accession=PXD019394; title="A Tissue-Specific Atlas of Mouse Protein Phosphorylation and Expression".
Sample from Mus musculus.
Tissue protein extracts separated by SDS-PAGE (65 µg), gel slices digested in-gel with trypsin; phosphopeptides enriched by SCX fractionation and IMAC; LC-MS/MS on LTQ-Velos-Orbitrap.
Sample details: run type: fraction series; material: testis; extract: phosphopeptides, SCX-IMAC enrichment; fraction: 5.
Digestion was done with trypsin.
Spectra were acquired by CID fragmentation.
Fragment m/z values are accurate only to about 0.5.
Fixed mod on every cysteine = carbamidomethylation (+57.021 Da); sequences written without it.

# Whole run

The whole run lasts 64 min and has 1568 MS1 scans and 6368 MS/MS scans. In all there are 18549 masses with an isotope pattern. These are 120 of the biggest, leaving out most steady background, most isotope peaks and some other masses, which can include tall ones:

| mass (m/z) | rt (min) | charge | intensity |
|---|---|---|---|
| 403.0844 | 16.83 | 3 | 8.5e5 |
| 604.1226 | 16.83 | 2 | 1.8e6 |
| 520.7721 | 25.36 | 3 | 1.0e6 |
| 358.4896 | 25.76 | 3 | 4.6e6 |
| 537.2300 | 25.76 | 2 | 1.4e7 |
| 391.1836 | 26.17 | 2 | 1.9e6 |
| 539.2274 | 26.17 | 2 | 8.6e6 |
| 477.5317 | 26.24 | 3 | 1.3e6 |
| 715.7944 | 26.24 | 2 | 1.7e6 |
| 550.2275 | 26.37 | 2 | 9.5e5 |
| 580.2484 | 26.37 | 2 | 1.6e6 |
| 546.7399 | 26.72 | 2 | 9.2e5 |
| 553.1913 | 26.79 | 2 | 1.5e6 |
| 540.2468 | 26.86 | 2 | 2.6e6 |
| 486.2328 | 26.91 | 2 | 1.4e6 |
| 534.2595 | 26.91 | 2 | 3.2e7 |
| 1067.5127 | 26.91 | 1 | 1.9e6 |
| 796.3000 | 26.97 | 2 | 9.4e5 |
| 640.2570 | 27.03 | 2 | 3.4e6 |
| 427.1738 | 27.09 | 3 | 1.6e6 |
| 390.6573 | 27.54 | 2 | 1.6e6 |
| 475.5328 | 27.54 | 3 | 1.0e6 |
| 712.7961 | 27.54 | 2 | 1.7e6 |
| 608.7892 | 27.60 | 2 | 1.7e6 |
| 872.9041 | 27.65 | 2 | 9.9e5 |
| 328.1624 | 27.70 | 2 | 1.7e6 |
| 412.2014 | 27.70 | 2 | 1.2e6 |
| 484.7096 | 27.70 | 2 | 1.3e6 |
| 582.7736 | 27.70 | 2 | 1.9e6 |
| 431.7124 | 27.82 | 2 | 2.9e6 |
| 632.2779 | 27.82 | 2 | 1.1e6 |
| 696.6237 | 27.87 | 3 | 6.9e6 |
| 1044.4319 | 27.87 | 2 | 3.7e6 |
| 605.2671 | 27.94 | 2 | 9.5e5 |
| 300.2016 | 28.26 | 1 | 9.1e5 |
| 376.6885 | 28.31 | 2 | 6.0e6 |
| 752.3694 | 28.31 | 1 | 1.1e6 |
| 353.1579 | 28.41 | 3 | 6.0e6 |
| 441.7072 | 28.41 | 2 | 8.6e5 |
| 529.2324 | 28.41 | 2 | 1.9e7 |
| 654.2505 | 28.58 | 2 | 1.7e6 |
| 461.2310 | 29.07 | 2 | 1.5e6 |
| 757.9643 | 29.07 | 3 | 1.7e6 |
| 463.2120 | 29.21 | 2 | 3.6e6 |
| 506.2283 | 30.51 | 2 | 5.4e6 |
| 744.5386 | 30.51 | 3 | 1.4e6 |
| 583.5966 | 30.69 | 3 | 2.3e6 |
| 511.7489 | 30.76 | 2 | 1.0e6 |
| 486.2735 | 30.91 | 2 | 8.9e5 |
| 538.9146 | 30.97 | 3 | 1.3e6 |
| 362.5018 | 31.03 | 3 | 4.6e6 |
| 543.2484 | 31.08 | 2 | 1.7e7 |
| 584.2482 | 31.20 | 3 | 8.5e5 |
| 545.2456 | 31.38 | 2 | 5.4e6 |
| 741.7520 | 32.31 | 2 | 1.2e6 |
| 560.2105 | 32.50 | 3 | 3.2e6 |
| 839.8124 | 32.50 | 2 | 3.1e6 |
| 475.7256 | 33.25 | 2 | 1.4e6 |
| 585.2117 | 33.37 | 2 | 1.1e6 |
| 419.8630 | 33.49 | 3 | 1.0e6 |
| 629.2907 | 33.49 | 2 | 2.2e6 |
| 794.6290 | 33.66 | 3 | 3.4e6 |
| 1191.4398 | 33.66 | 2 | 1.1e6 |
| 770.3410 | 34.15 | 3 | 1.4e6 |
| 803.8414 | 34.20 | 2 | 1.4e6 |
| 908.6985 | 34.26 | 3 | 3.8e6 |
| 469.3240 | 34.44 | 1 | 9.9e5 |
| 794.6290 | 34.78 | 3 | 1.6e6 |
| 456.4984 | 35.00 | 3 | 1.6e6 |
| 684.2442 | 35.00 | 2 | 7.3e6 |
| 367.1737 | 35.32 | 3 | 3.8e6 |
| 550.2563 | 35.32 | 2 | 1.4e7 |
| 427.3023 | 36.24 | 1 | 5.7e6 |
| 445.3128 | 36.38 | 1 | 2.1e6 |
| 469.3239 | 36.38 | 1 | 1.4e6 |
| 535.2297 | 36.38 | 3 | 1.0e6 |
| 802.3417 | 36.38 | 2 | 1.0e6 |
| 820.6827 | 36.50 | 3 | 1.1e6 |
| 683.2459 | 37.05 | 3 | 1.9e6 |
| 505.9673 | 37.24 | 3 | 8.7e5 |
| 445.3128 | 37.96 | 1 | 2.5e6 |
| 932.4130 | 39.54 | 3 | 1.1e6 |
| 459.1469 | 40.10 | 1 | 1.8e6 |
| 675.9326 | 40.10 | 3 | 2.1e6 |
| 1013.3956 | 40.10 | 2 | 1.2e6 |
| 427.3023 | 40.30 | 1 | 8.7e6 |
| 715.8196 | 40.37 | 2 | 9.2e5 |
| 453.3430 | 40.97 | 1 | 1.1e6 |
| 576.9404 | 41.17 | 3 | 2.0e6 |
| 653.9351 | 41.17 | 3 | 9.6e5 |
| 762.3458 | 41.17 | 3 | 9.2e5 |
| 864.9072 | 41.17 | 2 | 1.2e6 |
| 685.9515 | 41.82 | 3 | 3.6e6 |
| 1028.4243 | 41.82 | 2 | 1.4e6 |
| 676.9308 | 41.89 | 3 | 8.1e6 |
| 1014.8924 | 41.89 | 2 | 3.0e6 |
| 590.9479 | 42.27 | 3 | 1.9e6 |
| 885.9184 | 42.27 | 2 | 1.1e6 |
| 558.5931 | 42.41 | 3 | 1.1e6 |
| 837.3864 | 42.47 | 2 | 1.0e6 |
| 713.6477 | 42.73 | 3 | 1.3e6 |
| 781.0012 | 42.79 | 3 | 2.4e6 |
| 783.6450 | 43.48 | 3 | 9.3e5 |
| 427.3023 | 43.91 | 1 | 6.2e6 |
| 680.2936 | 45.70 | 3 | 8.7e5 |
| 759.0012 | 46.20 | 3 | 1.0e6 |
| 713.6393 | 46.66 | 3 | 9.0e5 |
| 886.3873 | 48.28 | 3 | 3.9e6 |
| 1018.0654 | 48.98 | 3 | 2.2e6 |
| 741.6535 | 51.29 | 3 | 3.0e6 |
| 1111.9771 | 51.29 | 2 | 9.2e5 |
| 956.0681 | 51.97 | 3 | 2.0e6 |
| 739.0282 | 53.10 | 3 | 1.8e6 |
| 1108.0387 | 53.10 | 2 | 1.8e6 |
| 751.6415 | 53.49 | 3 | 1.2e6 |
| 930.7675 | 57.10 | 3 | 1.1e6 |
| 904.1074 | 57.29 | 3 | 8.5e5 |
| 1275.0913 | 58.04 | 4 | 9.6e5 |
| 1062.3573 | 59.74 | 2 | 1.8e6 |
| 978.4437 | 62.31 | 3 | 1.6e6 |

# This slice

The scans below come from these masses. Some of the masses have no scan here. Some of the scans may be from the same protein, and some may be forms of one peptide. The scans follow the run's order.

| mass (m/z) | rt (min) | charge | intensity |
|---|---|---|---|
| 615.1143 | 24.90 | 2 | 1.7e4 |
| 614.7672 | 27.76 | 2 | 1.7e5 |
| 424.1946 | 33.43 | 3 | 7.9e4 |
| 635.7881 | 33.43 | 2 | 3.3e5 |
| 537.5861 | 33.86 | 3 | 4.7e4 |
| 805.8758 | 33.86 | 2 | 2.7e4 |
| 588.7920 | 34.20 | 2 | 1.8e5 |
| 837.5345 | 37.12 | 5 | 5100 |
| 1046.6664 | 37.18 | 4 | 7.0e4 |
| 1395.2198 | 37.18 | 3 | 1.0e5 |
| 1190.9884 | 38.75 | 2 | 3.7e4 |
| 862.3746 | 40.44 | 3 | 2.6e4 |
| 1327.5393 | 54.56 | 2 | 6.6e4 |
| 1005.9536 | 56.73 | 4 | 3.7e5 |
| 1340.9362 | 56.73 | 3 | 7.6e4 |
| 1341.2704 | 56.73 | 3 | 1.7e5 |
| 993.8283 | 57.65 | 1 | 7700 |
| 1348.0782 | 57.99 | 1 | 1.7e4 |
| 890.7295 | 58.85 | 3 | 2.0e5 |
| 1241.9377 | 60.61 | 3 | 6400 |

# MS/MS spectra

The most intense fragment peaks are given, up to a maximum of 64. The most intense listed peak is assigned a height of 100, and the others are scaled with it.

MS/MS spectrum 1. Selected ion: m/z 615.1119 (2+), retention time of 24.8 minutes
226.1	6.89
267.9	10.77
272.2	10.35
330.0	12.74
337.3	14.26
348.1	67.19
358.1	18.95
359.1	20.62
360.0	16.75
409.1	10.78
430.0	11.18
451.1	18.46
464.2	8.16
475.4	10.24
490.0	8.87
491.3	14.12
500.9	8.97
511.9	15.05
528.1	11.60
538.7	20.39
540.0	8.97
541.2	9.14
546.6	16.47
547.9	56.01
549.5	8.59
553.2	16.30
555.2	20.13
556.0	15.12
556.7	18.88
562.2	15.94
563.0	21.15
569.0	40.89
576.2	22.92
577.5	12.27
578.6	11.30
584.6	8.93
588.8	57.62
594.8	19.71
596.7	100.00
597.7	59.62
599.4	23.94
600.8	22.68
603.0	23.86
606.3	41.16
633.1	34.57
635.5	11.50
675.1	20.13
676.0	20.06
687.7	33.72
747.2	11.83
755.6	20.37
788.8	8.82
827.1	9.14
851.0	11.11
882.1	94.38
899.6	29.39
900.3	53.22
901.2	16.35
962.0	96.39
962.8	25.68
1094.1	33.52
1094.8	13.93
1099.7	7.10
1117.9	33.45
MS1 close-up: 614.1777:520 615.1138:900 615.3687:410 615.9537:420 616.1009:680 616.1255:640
ID: no reliable match

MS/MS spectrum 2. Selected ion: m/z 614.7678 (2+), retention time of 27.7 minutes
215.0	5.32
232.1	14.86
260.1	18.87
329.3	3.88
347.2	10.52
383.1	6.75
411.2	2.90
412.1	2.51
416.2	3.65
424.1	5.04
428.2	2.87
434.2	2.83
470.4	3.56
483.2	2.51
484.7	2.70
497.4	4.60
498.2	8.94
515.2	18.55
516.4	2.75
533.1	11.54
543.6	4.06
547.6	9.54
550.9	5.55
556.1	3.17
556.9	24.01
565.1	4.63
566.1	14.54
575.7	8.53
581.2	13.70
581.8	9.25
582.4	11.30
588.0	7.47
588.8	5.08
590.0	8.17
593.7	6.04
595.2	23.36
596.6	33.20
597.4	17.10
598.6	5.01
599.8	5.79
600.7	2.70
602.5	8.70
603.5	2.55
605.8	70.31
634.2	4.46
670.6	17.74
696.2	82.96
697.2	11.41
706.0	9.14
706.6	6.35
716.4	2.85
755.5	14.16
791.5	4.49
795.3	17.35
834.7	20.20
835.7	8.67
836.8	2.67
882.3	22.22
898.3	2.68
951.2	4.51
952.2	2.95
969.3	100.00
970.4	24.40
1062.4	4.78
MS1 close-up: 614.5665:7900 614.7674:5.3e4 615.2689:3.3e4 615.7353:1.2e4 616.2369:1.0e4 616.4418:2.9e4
ID: CVSSVTPSS[+79.9663]PK
P(correct): 85%
Competing matches: CVSSVTPS[+79.9663]SPK [15%]
The peaks do not settle the modification site.
Source protein: Cilia- and flagella-associated protein 97 (Cfap97, Q6ZPR1)
Matched peaks for the leading candidate:
y3 411.2
y4 498.2
y5 595.2
y6 696.2
y7 795.3
y8 882.3
y9 969.3
b2 260.1
b3 347.2
b4 434.2
b5 533.1
b6 634.2
b4-H2O 416.2
b5-H2O 515.2
a2 232.1
parent-H3PO4++ 566.1
parent-H2O++ 605.8
y6 isotope 697.2

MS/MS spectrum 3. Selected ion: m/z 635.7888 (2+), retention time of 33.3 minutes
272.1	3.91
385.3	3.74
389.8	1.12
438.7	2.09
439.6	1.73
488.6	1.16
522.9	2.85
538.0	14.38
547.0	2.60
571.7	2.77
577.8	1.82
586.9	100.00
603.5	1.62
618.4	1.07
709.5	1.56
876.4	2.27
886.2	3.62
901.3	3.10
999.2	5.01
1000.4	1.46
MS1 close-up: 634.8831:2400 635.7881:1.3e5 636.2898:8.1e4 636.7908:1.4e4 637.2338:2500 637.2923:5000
ID: GAS[+79.9663]VS[+79.9663]PARIPR
P(correct): 99%
Source protein: TPR and ankyrin repeat-containing protein 1 (Trank1, Q8BV79)
Matched peaks:
y2 272.1
y3 385.3
y7 876.4
y7++ 438.7
y9++ 571.7
b8 886.2
b9 999.2
y9-H3PO4++ 522.9
b9-H3PO4 901.3
parent-H3PO4++ 586.9
b9 isotope 1000.4

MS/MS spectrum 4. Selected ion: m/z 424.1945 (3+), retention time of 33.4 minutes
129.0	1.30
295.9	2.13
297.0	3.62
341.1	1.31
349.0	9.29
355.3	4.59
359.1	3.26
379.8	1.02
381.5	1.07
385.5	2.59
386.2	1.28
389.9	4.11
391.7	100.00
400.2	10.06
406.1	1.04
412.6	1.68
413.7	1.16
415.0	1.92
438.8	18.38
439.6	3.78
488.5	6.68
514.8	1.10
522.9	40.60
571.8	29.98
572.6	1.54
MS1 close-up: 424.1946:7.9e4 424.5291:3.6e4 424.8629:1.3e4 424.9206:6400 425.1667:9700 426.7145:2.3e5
ID: GAS[+79.9663]VS[+79.9663]PARIPR
P(correct): 99%
Source protein: TPR and ankyrin repeat-containing protein 1 (Trank1, Q8BV79)
Matched peaks:
y6++ 355.3
y7++ 438.8
y8++ 488.5
y9++ 571.8
b3 295.9
y7-H3PO4++ 389.9
y9-H3PO4++ 522.9
y9-H3PO4+++ 349.0
b4-H3PO4 297.0
parent-H3PO4+++ 391.7

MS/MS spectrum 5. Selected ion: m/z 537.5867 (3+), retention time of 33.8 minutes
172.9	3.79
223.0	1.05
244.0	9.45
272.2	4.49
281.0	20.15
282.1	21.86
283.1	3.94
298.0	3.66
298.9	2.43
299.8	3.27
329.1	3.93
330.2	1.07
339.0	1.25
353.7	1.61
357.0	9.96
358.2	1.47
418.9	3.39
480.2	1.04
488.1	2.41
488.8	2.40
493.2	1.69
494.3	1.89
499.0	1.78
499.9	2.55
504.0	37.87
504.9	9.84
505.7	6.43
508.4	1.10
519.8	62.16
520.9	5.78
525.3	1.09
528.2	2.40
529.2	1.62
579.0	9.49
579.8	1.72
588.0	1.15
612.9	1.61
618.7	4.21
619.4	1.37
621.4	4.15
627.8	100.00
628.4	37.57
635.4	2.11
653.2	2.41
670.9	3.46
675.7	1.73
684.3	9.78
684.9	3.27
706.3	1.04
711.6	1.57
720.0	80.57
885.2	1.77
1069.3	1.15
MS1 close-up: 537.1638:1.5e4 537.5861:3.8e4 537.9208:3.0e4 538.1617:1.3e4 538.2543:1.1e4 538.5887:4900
ID: TAAIPINGS[+79.9663]PRT[+79.9663]PR
P(correct): 99%
Source protein: Retinoblastoma-associated protein (Rb1, P13405)
Matched peaks:
y2 272.2
y10++ 627.8
y10+++ 418.9
y11++ 684.3
y12++ 720.0
y13+++ 504.0
b2 172.9
b3 244.0
b4 357.0
y10-H2O++ 618.7
y11-H3PO4++ 635.4
y12-H3PO4++ 670.9
b12-H3PO4++ 621.4
a4 329.1
y9++ or y10-H3PO4++ 579.0
b4 isotope 358.2

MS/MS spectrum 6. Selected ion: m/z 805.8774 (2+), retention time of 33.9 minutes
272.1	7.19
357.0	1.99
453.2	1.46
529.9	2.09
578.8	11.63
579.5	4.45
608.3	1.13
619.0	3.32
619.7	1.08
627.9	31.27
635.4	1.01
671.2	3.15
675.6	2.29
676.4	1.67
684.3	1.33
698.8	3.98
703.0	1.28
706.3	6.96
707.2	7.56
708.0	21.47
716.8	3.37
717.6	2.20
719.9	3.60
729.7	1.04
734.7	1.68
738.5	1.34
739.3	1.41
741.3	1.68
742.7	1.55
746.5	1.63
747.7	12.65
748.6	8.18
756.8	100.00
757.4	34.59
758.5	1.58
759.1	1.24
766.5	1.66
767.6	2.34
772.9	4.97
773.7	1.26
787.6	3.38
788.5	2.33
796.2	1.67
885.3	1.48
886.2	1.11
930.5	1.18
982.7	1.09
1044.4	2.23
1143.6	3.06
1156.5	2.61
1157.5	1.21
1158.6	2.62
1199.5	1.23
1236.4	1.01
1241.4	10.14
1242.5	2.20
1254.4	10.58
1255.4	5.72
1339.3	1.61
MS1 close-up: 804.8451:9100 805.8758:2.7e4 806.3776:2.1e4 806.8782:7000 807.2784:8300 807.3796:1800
The same neutral mass as scan 5, in a different charge state and at about the same time. Shared peaks include that scan's y2, y10++ and y12++.
ID: TAAIPINGS[+79.9663]PRT[+79.9663]PR
P(correct): 99%
Source protein: Retinoblastoma-associated protein (Rb1, P13405)
Matched peaks:
y2 272.1
y5 706.3
y8 1044.4
y10 1254.4
y10++ 627.9
y12++ 719.9
b11 1158.6
y5-H3PO4 608.3
y10-H3PO4 1156.5
y10-H3PO4++ 578.8
y10-H2O++ 619.0
b12-H3PO4 1241.4
parent-H3PO4++ 756.8
b12-H3PO4 isotope 1242.5
y10 isotope 1255.4

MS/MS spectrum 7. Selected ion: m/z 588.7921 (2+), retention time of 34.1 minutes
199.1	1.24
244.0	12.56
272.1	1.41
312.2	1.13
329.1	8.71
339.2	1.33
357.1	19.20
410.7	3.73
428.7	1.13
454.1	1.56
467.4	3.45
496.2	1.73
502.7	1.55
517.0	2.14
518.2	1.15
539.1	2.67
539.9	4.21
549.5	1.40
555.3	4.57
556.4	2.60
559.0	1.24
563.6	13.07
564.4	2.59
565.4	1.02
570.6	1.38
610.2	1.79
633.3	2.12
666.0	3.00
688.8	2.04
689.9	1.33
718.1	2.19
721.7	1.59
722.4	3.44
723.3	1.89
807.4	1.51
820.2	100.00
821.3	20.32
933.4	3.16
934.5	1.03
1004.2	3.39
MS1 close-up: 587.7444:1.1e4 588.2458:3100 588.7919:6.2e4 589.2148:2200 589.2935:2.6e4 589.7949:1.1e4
Relative to scan 5, the neutral mass is about 434.17 Da lighter. The peaks in common include that scan's b3 and b4. Moved by the same mass, divided by the ion's charge: that scan's y10++ to 410.7 (y7++ here), y11++ to 467.4 (y8++ here).
ID: TAAIPINGS[+79.9663]PR
P(correct): 99%
Source protein: Retinoblastoma-associated protein (Rb1, P13405)
Matched peaks:
y7 820.2
y7++ 410.7
y8 933.4
y8++ 467.4
b3 244.0
b4 357.1
y7-H3PO4 722.4
b9-H3PO4 807.4
a4 329.1
y7 isotope 821.3
y8 isotope 934.5

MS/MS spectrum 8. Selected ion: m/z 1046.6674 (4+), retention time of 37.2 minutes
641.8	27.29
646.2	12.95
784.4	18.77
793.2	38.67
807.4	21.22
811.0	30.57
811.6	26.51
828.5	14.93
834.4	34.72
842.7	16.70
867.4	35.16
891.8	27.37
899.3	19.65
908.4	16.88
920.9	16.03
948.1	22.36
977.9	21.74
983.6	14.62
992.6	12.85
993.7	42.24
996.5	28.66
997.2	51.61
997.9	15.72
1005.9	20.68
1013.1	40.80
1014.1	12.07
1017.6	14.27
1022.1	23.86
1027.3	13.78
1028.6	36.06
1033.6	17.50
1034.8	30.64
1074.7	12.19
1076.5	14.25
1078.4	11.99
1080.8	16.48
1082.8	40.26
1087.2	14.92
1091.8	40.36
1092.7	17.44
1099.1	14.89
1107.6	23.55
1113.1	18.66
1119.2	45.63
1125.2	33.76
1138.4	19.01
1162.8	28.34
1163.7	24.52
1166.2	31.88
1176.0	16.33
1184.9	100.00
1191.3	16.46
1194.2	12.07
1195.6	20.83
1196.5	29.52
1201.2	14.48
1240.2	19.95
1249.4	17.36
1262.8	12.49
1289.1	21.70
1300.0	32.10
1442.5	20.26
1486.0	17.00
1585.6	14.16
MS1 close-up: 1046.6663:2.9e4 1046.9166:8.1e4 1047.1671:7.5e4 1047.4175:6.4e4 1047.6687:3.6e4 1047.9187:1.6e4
ID: FTGYQTIQQQSSSETEGEGGNTADAS[+79.9663]S[+79.9663]EEEGDRVEDGK
P(correct): 85%
Competing matches: none of these [15%]
Source protein: Hepatoma-derived growth factor-related protein 3 (Hdgfl3, Q9JMG7)
Matched peaks:
y15++ 891.8
y17++ 977.9
y18++ 1034.8
y20++ 1091.8
y22++ 1184.9
y23++ 1249.4
y24++ 1300.0
y24+++ 867.4
y28+++ 997.2
y30+++ 1082.8
y31+++ 1125.2
b10 1195.6
b14 1585.6
b22++ 1166.2
y21-H3PO4++ 1107.6
y14++ or y24-H3PO4+++ 834.4

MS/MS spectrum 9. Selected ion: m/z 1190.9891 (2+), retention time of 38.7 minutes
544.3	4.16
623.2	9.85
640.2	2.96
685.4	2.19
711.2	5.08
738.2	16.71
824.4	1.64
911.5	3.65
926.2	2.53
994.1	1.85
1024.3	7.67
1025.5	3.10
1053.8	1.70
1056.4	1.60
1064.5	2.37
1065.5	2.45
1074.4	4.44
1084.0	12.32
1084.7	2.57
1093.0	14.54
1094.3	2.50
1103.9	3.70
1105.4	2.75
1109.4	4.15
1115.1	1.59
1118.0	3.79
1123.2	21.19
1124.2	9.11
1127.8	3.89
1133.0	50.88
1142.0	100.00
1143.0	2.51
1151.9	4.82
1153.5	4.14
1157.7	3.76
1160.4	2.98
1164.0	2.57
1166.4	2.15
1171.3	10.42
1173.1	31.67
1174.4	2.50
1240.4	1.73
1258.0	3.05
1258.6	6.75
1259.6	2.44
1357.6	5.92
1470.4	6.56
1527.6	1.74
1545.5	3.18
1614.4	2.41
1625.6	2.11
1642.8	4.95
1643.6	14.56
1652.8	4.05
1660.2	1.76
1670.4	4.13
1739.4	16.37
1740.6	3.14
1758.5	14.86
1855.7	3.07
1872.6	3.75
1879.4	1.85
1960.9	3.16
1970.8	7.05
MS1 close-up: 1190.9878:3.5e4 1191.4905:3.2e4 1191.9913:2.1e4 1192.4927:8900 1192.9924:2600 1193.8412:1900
ID: RSS[+79.9663]PDDGNDVSPYSLS[+79.9663]PVSNK
P(correct): 75%
Competing matches: RS[+79.9663]SPDDGNDVSPYSLS[+79.9663]PVSNK [15%]; RSS[+79.9663]PDDGNDVSPYSLSPVS[+79.9663]NK [5%]
The peaks do not settle the modification site.
Source protein: Fizzy-related protein homolog (Fzr1, Q9R1K5)
Matched peaks for the leading candidate:
y5 544.3
y6 711.2
y7 824.4
y8 911.5
y9 1074.4
y10 1171.3
y11 1258.6
y12 1357.6
y15 1643.6
y16 1758.5
y18 1970.8
b5 623.2
b6 738.2
b9 1024.3
b10 1123.2
b13 1470.4
b15 1670.4
y9-H2O 1056.4
y10-H2O 1153.5
y11-H3PO4 1160.4
y11-H2O 1240.4
y15-H3PO4 1545.5
y15-H2O 1625.6
y17-H2O 1855.7
y18-H3PO4 1872.6
b6-H3PO4 640.2
b9-H3PO4 926.2
b10-H2O 1105.4
b16-H3PO4 1739.4
parent-H3PO4++ 1142.0
b10 isotope 1124.2

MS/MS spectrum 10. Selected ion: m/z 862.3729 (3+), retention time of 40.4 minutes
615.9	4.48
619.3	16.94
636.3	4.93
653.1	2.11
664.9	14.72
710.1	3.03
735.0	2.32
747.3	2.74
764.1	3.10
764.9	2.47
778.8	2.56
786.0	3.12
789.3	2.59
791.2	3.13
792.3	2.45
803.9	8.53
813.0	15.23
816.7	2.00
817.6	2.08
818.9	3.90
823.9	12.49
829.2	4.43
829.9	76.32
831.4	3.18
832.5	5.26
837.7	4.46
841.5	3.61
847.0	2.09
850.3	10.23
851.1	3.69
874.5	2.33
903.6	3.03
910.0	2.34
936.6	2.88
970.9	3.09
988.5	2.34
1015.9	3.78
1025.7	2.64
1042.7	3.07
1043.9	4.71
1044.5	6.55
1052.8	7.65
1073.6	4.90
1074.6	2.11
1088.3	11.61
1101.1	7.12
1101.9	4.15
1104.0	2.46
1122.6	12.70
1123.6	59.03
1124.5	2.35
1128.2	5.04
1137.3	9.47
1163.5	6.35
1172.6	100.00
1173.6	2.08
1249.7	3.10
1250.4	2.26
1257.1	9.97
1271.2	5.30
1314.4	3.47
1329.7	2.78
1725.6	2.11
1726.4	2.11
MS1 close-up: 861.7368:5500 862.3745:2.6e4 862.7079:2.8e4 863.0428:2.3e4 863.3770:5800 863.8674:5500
ID: LQAADEEEELEGPPS[+79.9663]YKPPT[+79.9663]PK
P(correct): 90%
Competing matches: LQAADEEEELEGPPSY[+79.9663]KPPT[+79.9663]PK [10%]
The peaks do not settle the modification site.
Source protein: Nectin-2 (Nectin2, P32507)
Matched peaks for the leading candidate:
y10 1271.2
y11++ 664.9
y14++ 850.3
y17++ 1043.9
y18++ 1101.1
y19++ 1137.3
y20++ 1172.6
b11 1257.1
b12 1314.4
y19-H3PO4++ 1088.3
y20-H3PO4++ 1123.6
b15-H3PO4++ 789.3
b20-H3PO4++ 1122.6
parent-H3PO4+++ 829.9

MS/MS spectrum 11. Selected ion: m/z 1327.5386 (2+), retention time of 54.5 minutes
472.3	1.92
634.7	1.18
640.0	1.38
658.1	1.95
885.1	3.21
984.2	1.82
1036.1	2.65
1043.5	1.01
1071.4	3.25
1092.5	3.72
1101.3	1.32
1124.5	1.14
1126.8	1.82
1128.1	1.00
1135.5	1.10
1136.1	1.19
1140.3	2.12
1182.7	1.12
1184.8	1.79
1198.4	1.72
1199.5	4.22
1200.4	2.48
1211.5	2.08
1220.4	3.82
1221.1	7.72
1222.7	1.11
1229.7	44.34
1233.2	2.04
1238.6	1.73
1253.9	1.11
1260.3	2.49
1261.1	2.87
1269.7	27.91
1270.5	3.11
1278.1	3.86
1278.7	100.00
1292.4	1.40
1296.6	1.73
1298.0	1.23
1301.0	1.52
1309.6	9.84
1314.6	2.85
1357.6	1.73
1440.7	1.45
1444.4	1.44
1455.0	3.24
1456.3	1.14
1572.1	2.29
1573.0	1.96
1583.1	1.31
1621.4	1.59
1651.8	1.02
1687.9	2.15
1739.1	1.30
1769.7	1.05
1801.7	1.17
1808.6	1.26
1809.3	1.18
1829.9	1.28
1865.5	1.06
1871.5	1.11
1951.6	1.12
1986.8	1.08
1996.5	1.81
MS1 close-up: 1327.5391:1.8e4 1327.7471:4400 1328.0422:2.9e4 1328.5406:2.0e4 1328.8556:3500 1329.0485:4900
ID: TSALLFS[+79.9663]S[+79.9663]DEEDQWNIADSHTK
P(correct): 65%
Competing matches: TS[+79.9663]ALLFSS[+79.9663]DEEDQWNIADSHTK [10%]; TS[+79.9663]ALLFS[+79.9663]SDEEDQWNIADSHTK [10%]; T[+79.9663]SALLFSS[+79.9663]DEEDQWNIADSHTK [5%]
The peaks do not settle the modification site.
Source protein: WASH complex subunit 2 (Washc2, Q6PGL7)
Matched peaks for the leading candidate:
y9 1071.4
y10 1199.5
y11 1314.6
y14 1687.9
y20++ 1233.2
b10 1211.5
y17-H3PO4++ 1036.1
y18-H3PO4++ 1092.5
b9-H3PO4 984.2
b12-H3PO4 1357.6
parent-H3PO4++ 1278.7
y10 isotope 1200.4

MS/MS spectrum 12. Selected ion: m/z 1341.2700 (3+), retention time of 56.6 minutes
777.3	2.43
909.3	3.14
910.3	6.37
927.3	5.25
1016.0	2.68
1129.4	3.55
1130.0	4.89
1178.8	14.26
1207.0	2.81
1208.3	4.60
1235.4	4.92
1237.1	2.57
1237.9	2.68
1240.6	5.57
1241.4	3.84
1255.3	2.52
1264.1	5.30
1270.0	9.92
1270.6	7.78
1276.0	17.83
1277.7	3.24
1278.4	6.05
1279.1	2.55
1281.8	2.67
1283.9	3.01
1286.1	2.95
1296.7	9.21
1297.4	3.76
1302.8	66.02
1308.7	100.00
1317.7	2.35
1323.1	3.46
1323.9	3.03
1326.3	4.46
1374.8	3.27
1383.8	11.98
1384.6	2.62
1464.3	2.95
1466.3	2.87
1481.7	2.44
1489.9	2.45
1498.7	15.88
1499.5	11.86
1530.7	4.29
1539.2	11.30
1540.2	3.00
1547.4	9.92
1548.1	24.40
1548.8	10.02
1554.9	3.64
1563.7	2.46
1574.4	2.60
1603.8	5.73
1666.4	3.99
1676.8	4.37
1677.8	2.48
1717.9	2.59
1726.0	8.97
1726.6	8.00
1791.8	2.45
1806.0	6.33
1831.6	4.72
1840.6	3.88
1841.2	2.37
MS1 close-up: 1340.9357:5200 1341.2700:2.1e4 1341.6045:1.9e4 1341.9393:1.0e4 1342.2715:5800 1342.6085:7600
ID: DGEGPDNLEPACPLSLPLQGNHTAADMYLS[+79.9663]PLRS[+79.9663]PK picked at isotope +1
P(correct): 80%
Competing matches: none of these [20%]
Source protein: Retinoblastoma-associated protein (Rb1, P13405), if the peptide is right
Matched peaks:
y6 777.3
y20++ 1178.8
y24++ 1383.8
y27++ 1548.1
y30++ 1726.0
y35+++ 1302.8
b29++ 1539.2
b33++ 1806.0
y27-H3PO4++ 1498.7
y30-H3PO4++ 1676.8
y35-H2O+++ 1296.7
b9-NH3 910.3
b34-H3PO4++ 1840.6
parent-H3PO4+++ 1308.7

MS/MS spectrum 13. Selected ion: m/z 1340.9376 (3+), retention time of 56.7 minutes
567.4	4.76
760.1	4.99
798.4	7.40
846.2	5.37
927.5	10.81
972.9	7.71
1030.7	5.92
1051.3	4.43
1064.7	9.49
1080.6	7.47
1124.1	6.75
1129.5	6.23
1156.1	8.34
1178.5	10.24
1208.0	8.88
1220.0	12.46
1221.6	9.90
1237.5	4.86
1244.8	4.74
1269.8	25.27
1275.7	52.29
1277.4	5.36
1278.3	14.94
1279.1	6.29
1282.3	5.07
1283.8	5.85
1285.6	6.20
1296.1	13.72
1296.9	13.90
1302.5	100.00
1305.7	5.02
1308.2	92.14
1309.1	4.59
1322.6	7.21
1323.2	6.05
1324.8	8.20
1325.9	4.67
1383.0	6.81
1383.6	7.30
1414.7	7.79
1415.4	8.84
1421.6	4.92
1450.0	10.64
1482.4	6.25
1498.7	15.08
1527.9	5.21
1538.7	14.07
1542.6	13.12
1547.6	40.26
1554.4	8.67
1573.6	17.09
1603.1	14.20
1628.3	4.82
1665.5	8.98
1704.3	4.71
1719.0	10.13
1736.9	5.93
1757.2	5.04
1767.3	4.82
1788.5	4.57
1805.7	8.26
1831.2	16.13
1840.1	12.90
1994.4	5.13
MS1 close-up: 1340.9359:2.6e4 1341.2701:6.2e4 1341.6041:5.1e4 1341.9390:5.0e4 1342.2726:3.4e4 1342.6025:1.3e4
ID: DGEGPDNLEPACPLSLPLQGNHTAADMYLS[+79.9663]PLRS[+79.9663]PK
P(correct): 80%
Competing matches: DGEGPDNLEPACPLSLPLQGNHT[+79.9663]AADMYLSPLRS[+79.9663]PK [5%]; none of these [15%]
The peaks do not settle the modification site.
Source protein: Retinoblastoma-associated protein (Rb1, P13405)
Matched peaks for the leading candidate:
y4 567.4
y20++ 1178.5
y24++ 1383.6
y27++ 1547.6
y32+++ 1221.6
y34+++ 1283.8
y35+++ 1302.5
b8 798.4
b9 927.5
b25++ 1278.3
b33++ 1805.7
y18-H2O++ 1064.7
y20-H3PO4++ 1129.5
y25-H3PO4++ 1414.7
y27-H2O++ 1538.7
b12-H2O 1237.5
b30-H3PO4++ 1573.6
b32-H2O++ 1719.0
b33-H3PO4++ 1757.2
y35-H2O+++ or y35-NH3+++ 1296.9
parent-H3PO4+++ 1308.2

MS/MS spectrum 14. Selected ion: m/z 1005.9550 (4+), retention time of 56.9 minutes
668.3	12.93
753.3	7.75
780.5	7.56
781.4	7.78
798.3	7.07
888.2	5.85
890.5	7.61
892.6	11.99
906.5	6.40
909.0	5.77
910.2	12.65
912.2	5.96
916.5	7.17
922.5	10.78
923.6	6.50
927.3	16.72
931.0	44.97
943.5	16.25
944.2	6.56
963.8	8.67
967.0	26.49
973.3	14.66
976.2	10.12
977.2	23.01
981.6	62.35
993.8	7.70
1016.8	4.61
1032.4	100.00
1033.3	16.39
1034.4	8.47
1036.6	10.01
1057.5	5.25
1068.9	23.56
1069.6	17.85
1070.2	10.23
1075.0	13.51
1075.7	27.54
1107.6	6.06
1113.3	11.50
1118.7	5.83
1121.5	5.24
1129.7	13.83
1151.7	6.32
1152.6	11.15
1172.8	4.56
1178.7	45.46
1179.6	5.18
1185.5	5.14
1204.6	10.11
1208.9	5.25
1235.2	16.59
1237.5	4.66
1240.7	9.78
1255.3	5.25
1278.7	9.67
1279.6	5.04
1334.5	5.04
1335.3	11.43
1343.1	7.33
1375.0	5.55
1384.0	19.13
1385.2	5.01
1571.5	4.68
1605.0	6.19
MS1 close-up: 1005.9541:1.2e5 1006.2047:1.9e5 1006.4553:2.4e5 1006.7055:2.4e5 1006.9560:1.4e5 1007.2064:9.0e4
ID: DGEGPDNLEPACPLSLPLQGNHTAADMYLS[+79.9663]PLRS[+79.9663]PK
P(correct): 80%
Competing matches: none of these [20%]
Source protein: Retinoblastoma-associated protein (Rb1, P13405), if the peptide is right
Matched peaks:
y8 1057.5
y20++ 1178.7
y21++ 1235.2
y23++ 1335.3
y24++ 1384.0
y25+++ 976.2
y27+++ 1032.4
y33+++ 1240.7
b8 798.3
b9 927.3
b12 1255.3
b33+++ 1204.6
y20-H3PO4++ 1129.7
b7-NH3 668.3
b8-NH3 781.4
b9-NH3 910.2
b12-H2O 1237.5
parent-H3PO4++++ 981.6

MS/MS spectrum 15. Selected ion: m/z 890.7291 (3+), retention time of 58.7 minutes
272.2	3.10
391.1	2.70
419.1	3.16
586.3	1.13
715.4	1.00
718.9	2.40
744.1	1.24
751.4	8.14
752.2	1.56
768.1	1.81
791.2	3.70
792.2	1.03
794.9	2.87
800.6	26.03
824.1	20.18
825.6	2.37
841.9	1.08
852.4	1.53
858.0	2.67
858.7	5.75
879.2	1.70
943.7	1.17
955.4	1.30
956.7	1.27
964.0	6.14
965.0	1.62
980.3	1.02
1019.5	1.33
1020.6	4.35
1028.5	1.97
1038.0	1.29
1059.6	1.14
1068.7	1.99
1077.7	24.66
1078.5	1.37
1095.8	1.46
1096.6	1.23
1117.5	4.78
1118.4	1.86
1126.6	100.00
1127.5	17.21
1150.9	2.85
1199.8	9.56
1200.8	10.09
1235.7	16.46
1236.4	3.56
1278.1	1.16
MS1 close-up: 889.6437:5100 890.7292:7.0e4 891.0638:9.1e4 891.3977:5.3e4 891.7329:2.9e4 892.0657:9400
ID: SLAFPDLS[+79.9663]EGS[+79.9663]STEDLFQSVKPR
P(correct): 15%
Competing matches: SLAFPDLS[+79.9663]EGSS[+79.9663]TEDLFQSVKPR [15%]; SLAFPDLS[+79.9663]EGSSTEDLFQS[+79.9663]VKPR [10%]; SLAFPDLSEGS[+79.9663]S[+79.9663]TEDLFQSVKPR [10%]; none of these [50%]
The peaks do not settle the modification site.
Source protein: WASH complex subunit 2 (Washc2, Q6PGL7), if the peptide is right
Matched peaks for the leading candidate:
y16++ 964.0
y17++ 1020.6
y19++ 1126.6
y19+++ 751.4
y20+++ 800.6
y21++ 1235.7
y21+++ 824.1
b4 419.1
b14++ 791.2
y19-H2O++ 1117.5
y19-H3PO4++ or b19-H2O++ 1077.7

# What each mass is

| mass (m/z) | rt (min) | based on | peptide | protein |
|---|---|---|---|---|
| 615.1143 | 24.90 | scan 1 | unknown | - |
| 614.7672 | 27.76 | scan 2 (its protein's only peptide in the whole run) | CVSSVTPSS[+79.9663]PK (site uncertain) | Cfap97 (rests on one peptide) |
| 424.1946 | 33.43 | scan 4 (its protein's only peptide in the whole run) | GAS[+79.9663]VS[+79.9663]PARIPR | Trank1 (rests on one peptide) |
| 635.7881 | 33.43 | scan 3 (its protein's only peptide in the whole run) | GAS[+79.9663]VS[+79.9663]PARIPR | Trank1 (rests on one peptide) |
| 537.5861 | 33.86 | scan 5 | TAAIPINGS[+79.9663]PRT[+79.9663]PR | Rb1 |
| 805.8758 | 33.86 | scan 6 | TAAIPINGS[+79.9663]PRT[+79.9663]PR | Rb1 |
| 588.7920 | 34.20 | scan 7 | TAAIPINGS[+79.9663]PR | Rb1 |
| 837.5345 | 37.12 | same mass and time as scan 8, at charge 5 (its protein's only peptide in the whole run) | FTGYQTIQQQSSSETEGEGGNTADAS[+79.9663]S[+79.9663]EEEGDRVEDGK | Hdgfl3 (rests on one peptide) |
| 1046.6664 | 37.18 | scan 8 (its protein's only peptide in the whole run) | FTGYQTIQQQSSSETEGEGGNTADAS[+79.9663]S[+79.9663]EEEGDRVEDGK | Hdgfl3 (rests on one peptide) |
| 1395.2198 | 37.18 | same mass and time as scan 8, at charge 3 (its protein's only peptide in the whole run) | FTGYQTIQQQSSSETEGEGGNTADAS[+79.9663]S[+79.9663]EEEGDRVEDGK | Hdgfl3 (rests on one peptide) |
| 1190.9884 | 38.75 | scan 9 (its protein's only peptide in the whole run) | RSS[+79.9663]PDDGNDVSPYSLS[+79.9663]PVSNK (site uncertain) | Fzr1 (rests on one peptide) |
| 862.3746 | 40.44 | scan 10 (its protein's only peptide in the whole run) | LQAADEEEELEGPPS[+79.9663]YKPPT[+79.9663]PK (site uncertain) | Nectin2 (rests on one peptide) |
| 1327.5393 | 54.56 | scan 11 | TSALLFS[+79.9663]S[+79.9663]DEEDQWNIADSHTK (site uncertain) | Washc2 |
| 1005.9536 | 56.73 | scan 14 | DGEGPDNLEPACPLSLPLQGNHTAADMYLS[+79.9663]PLRS[+79.9663]PK (uncertain) | Rb1, if the peptide is right |
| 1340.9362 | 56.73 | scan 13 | DGEGPDNLEPACPLSLPLQGNHTAADMYLS[+79.9663]PLRS[+79.9663]PK (site uncertain) | Rb1 |
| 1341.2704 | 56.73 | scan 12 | DGEGPDNLEPACPLSLPLQGNHTAADMYLS[+79.9663]PLRS[+79.9663]PK picked at isotope +1 (uncertain) | Rb1, if the peptide is right |
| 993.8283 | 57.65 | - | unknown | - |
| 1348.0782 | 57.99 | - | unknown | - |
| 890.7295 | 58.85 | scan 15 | SLAFPDLS[+79.9663]EGS[+79.9663]STEDLFQSVKPR (only a guess) | Washc2, if the peptide is right |
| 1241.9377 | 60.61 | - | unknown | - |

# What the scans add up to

- Scans 5, 6, 7 and 13: 3 peptides of Retinoblastoma-associated protein (Rb1, P13405). These scans cover residues 235-248 and 572-607 of its 921 residues. Scans 12 and 14 may belong here too.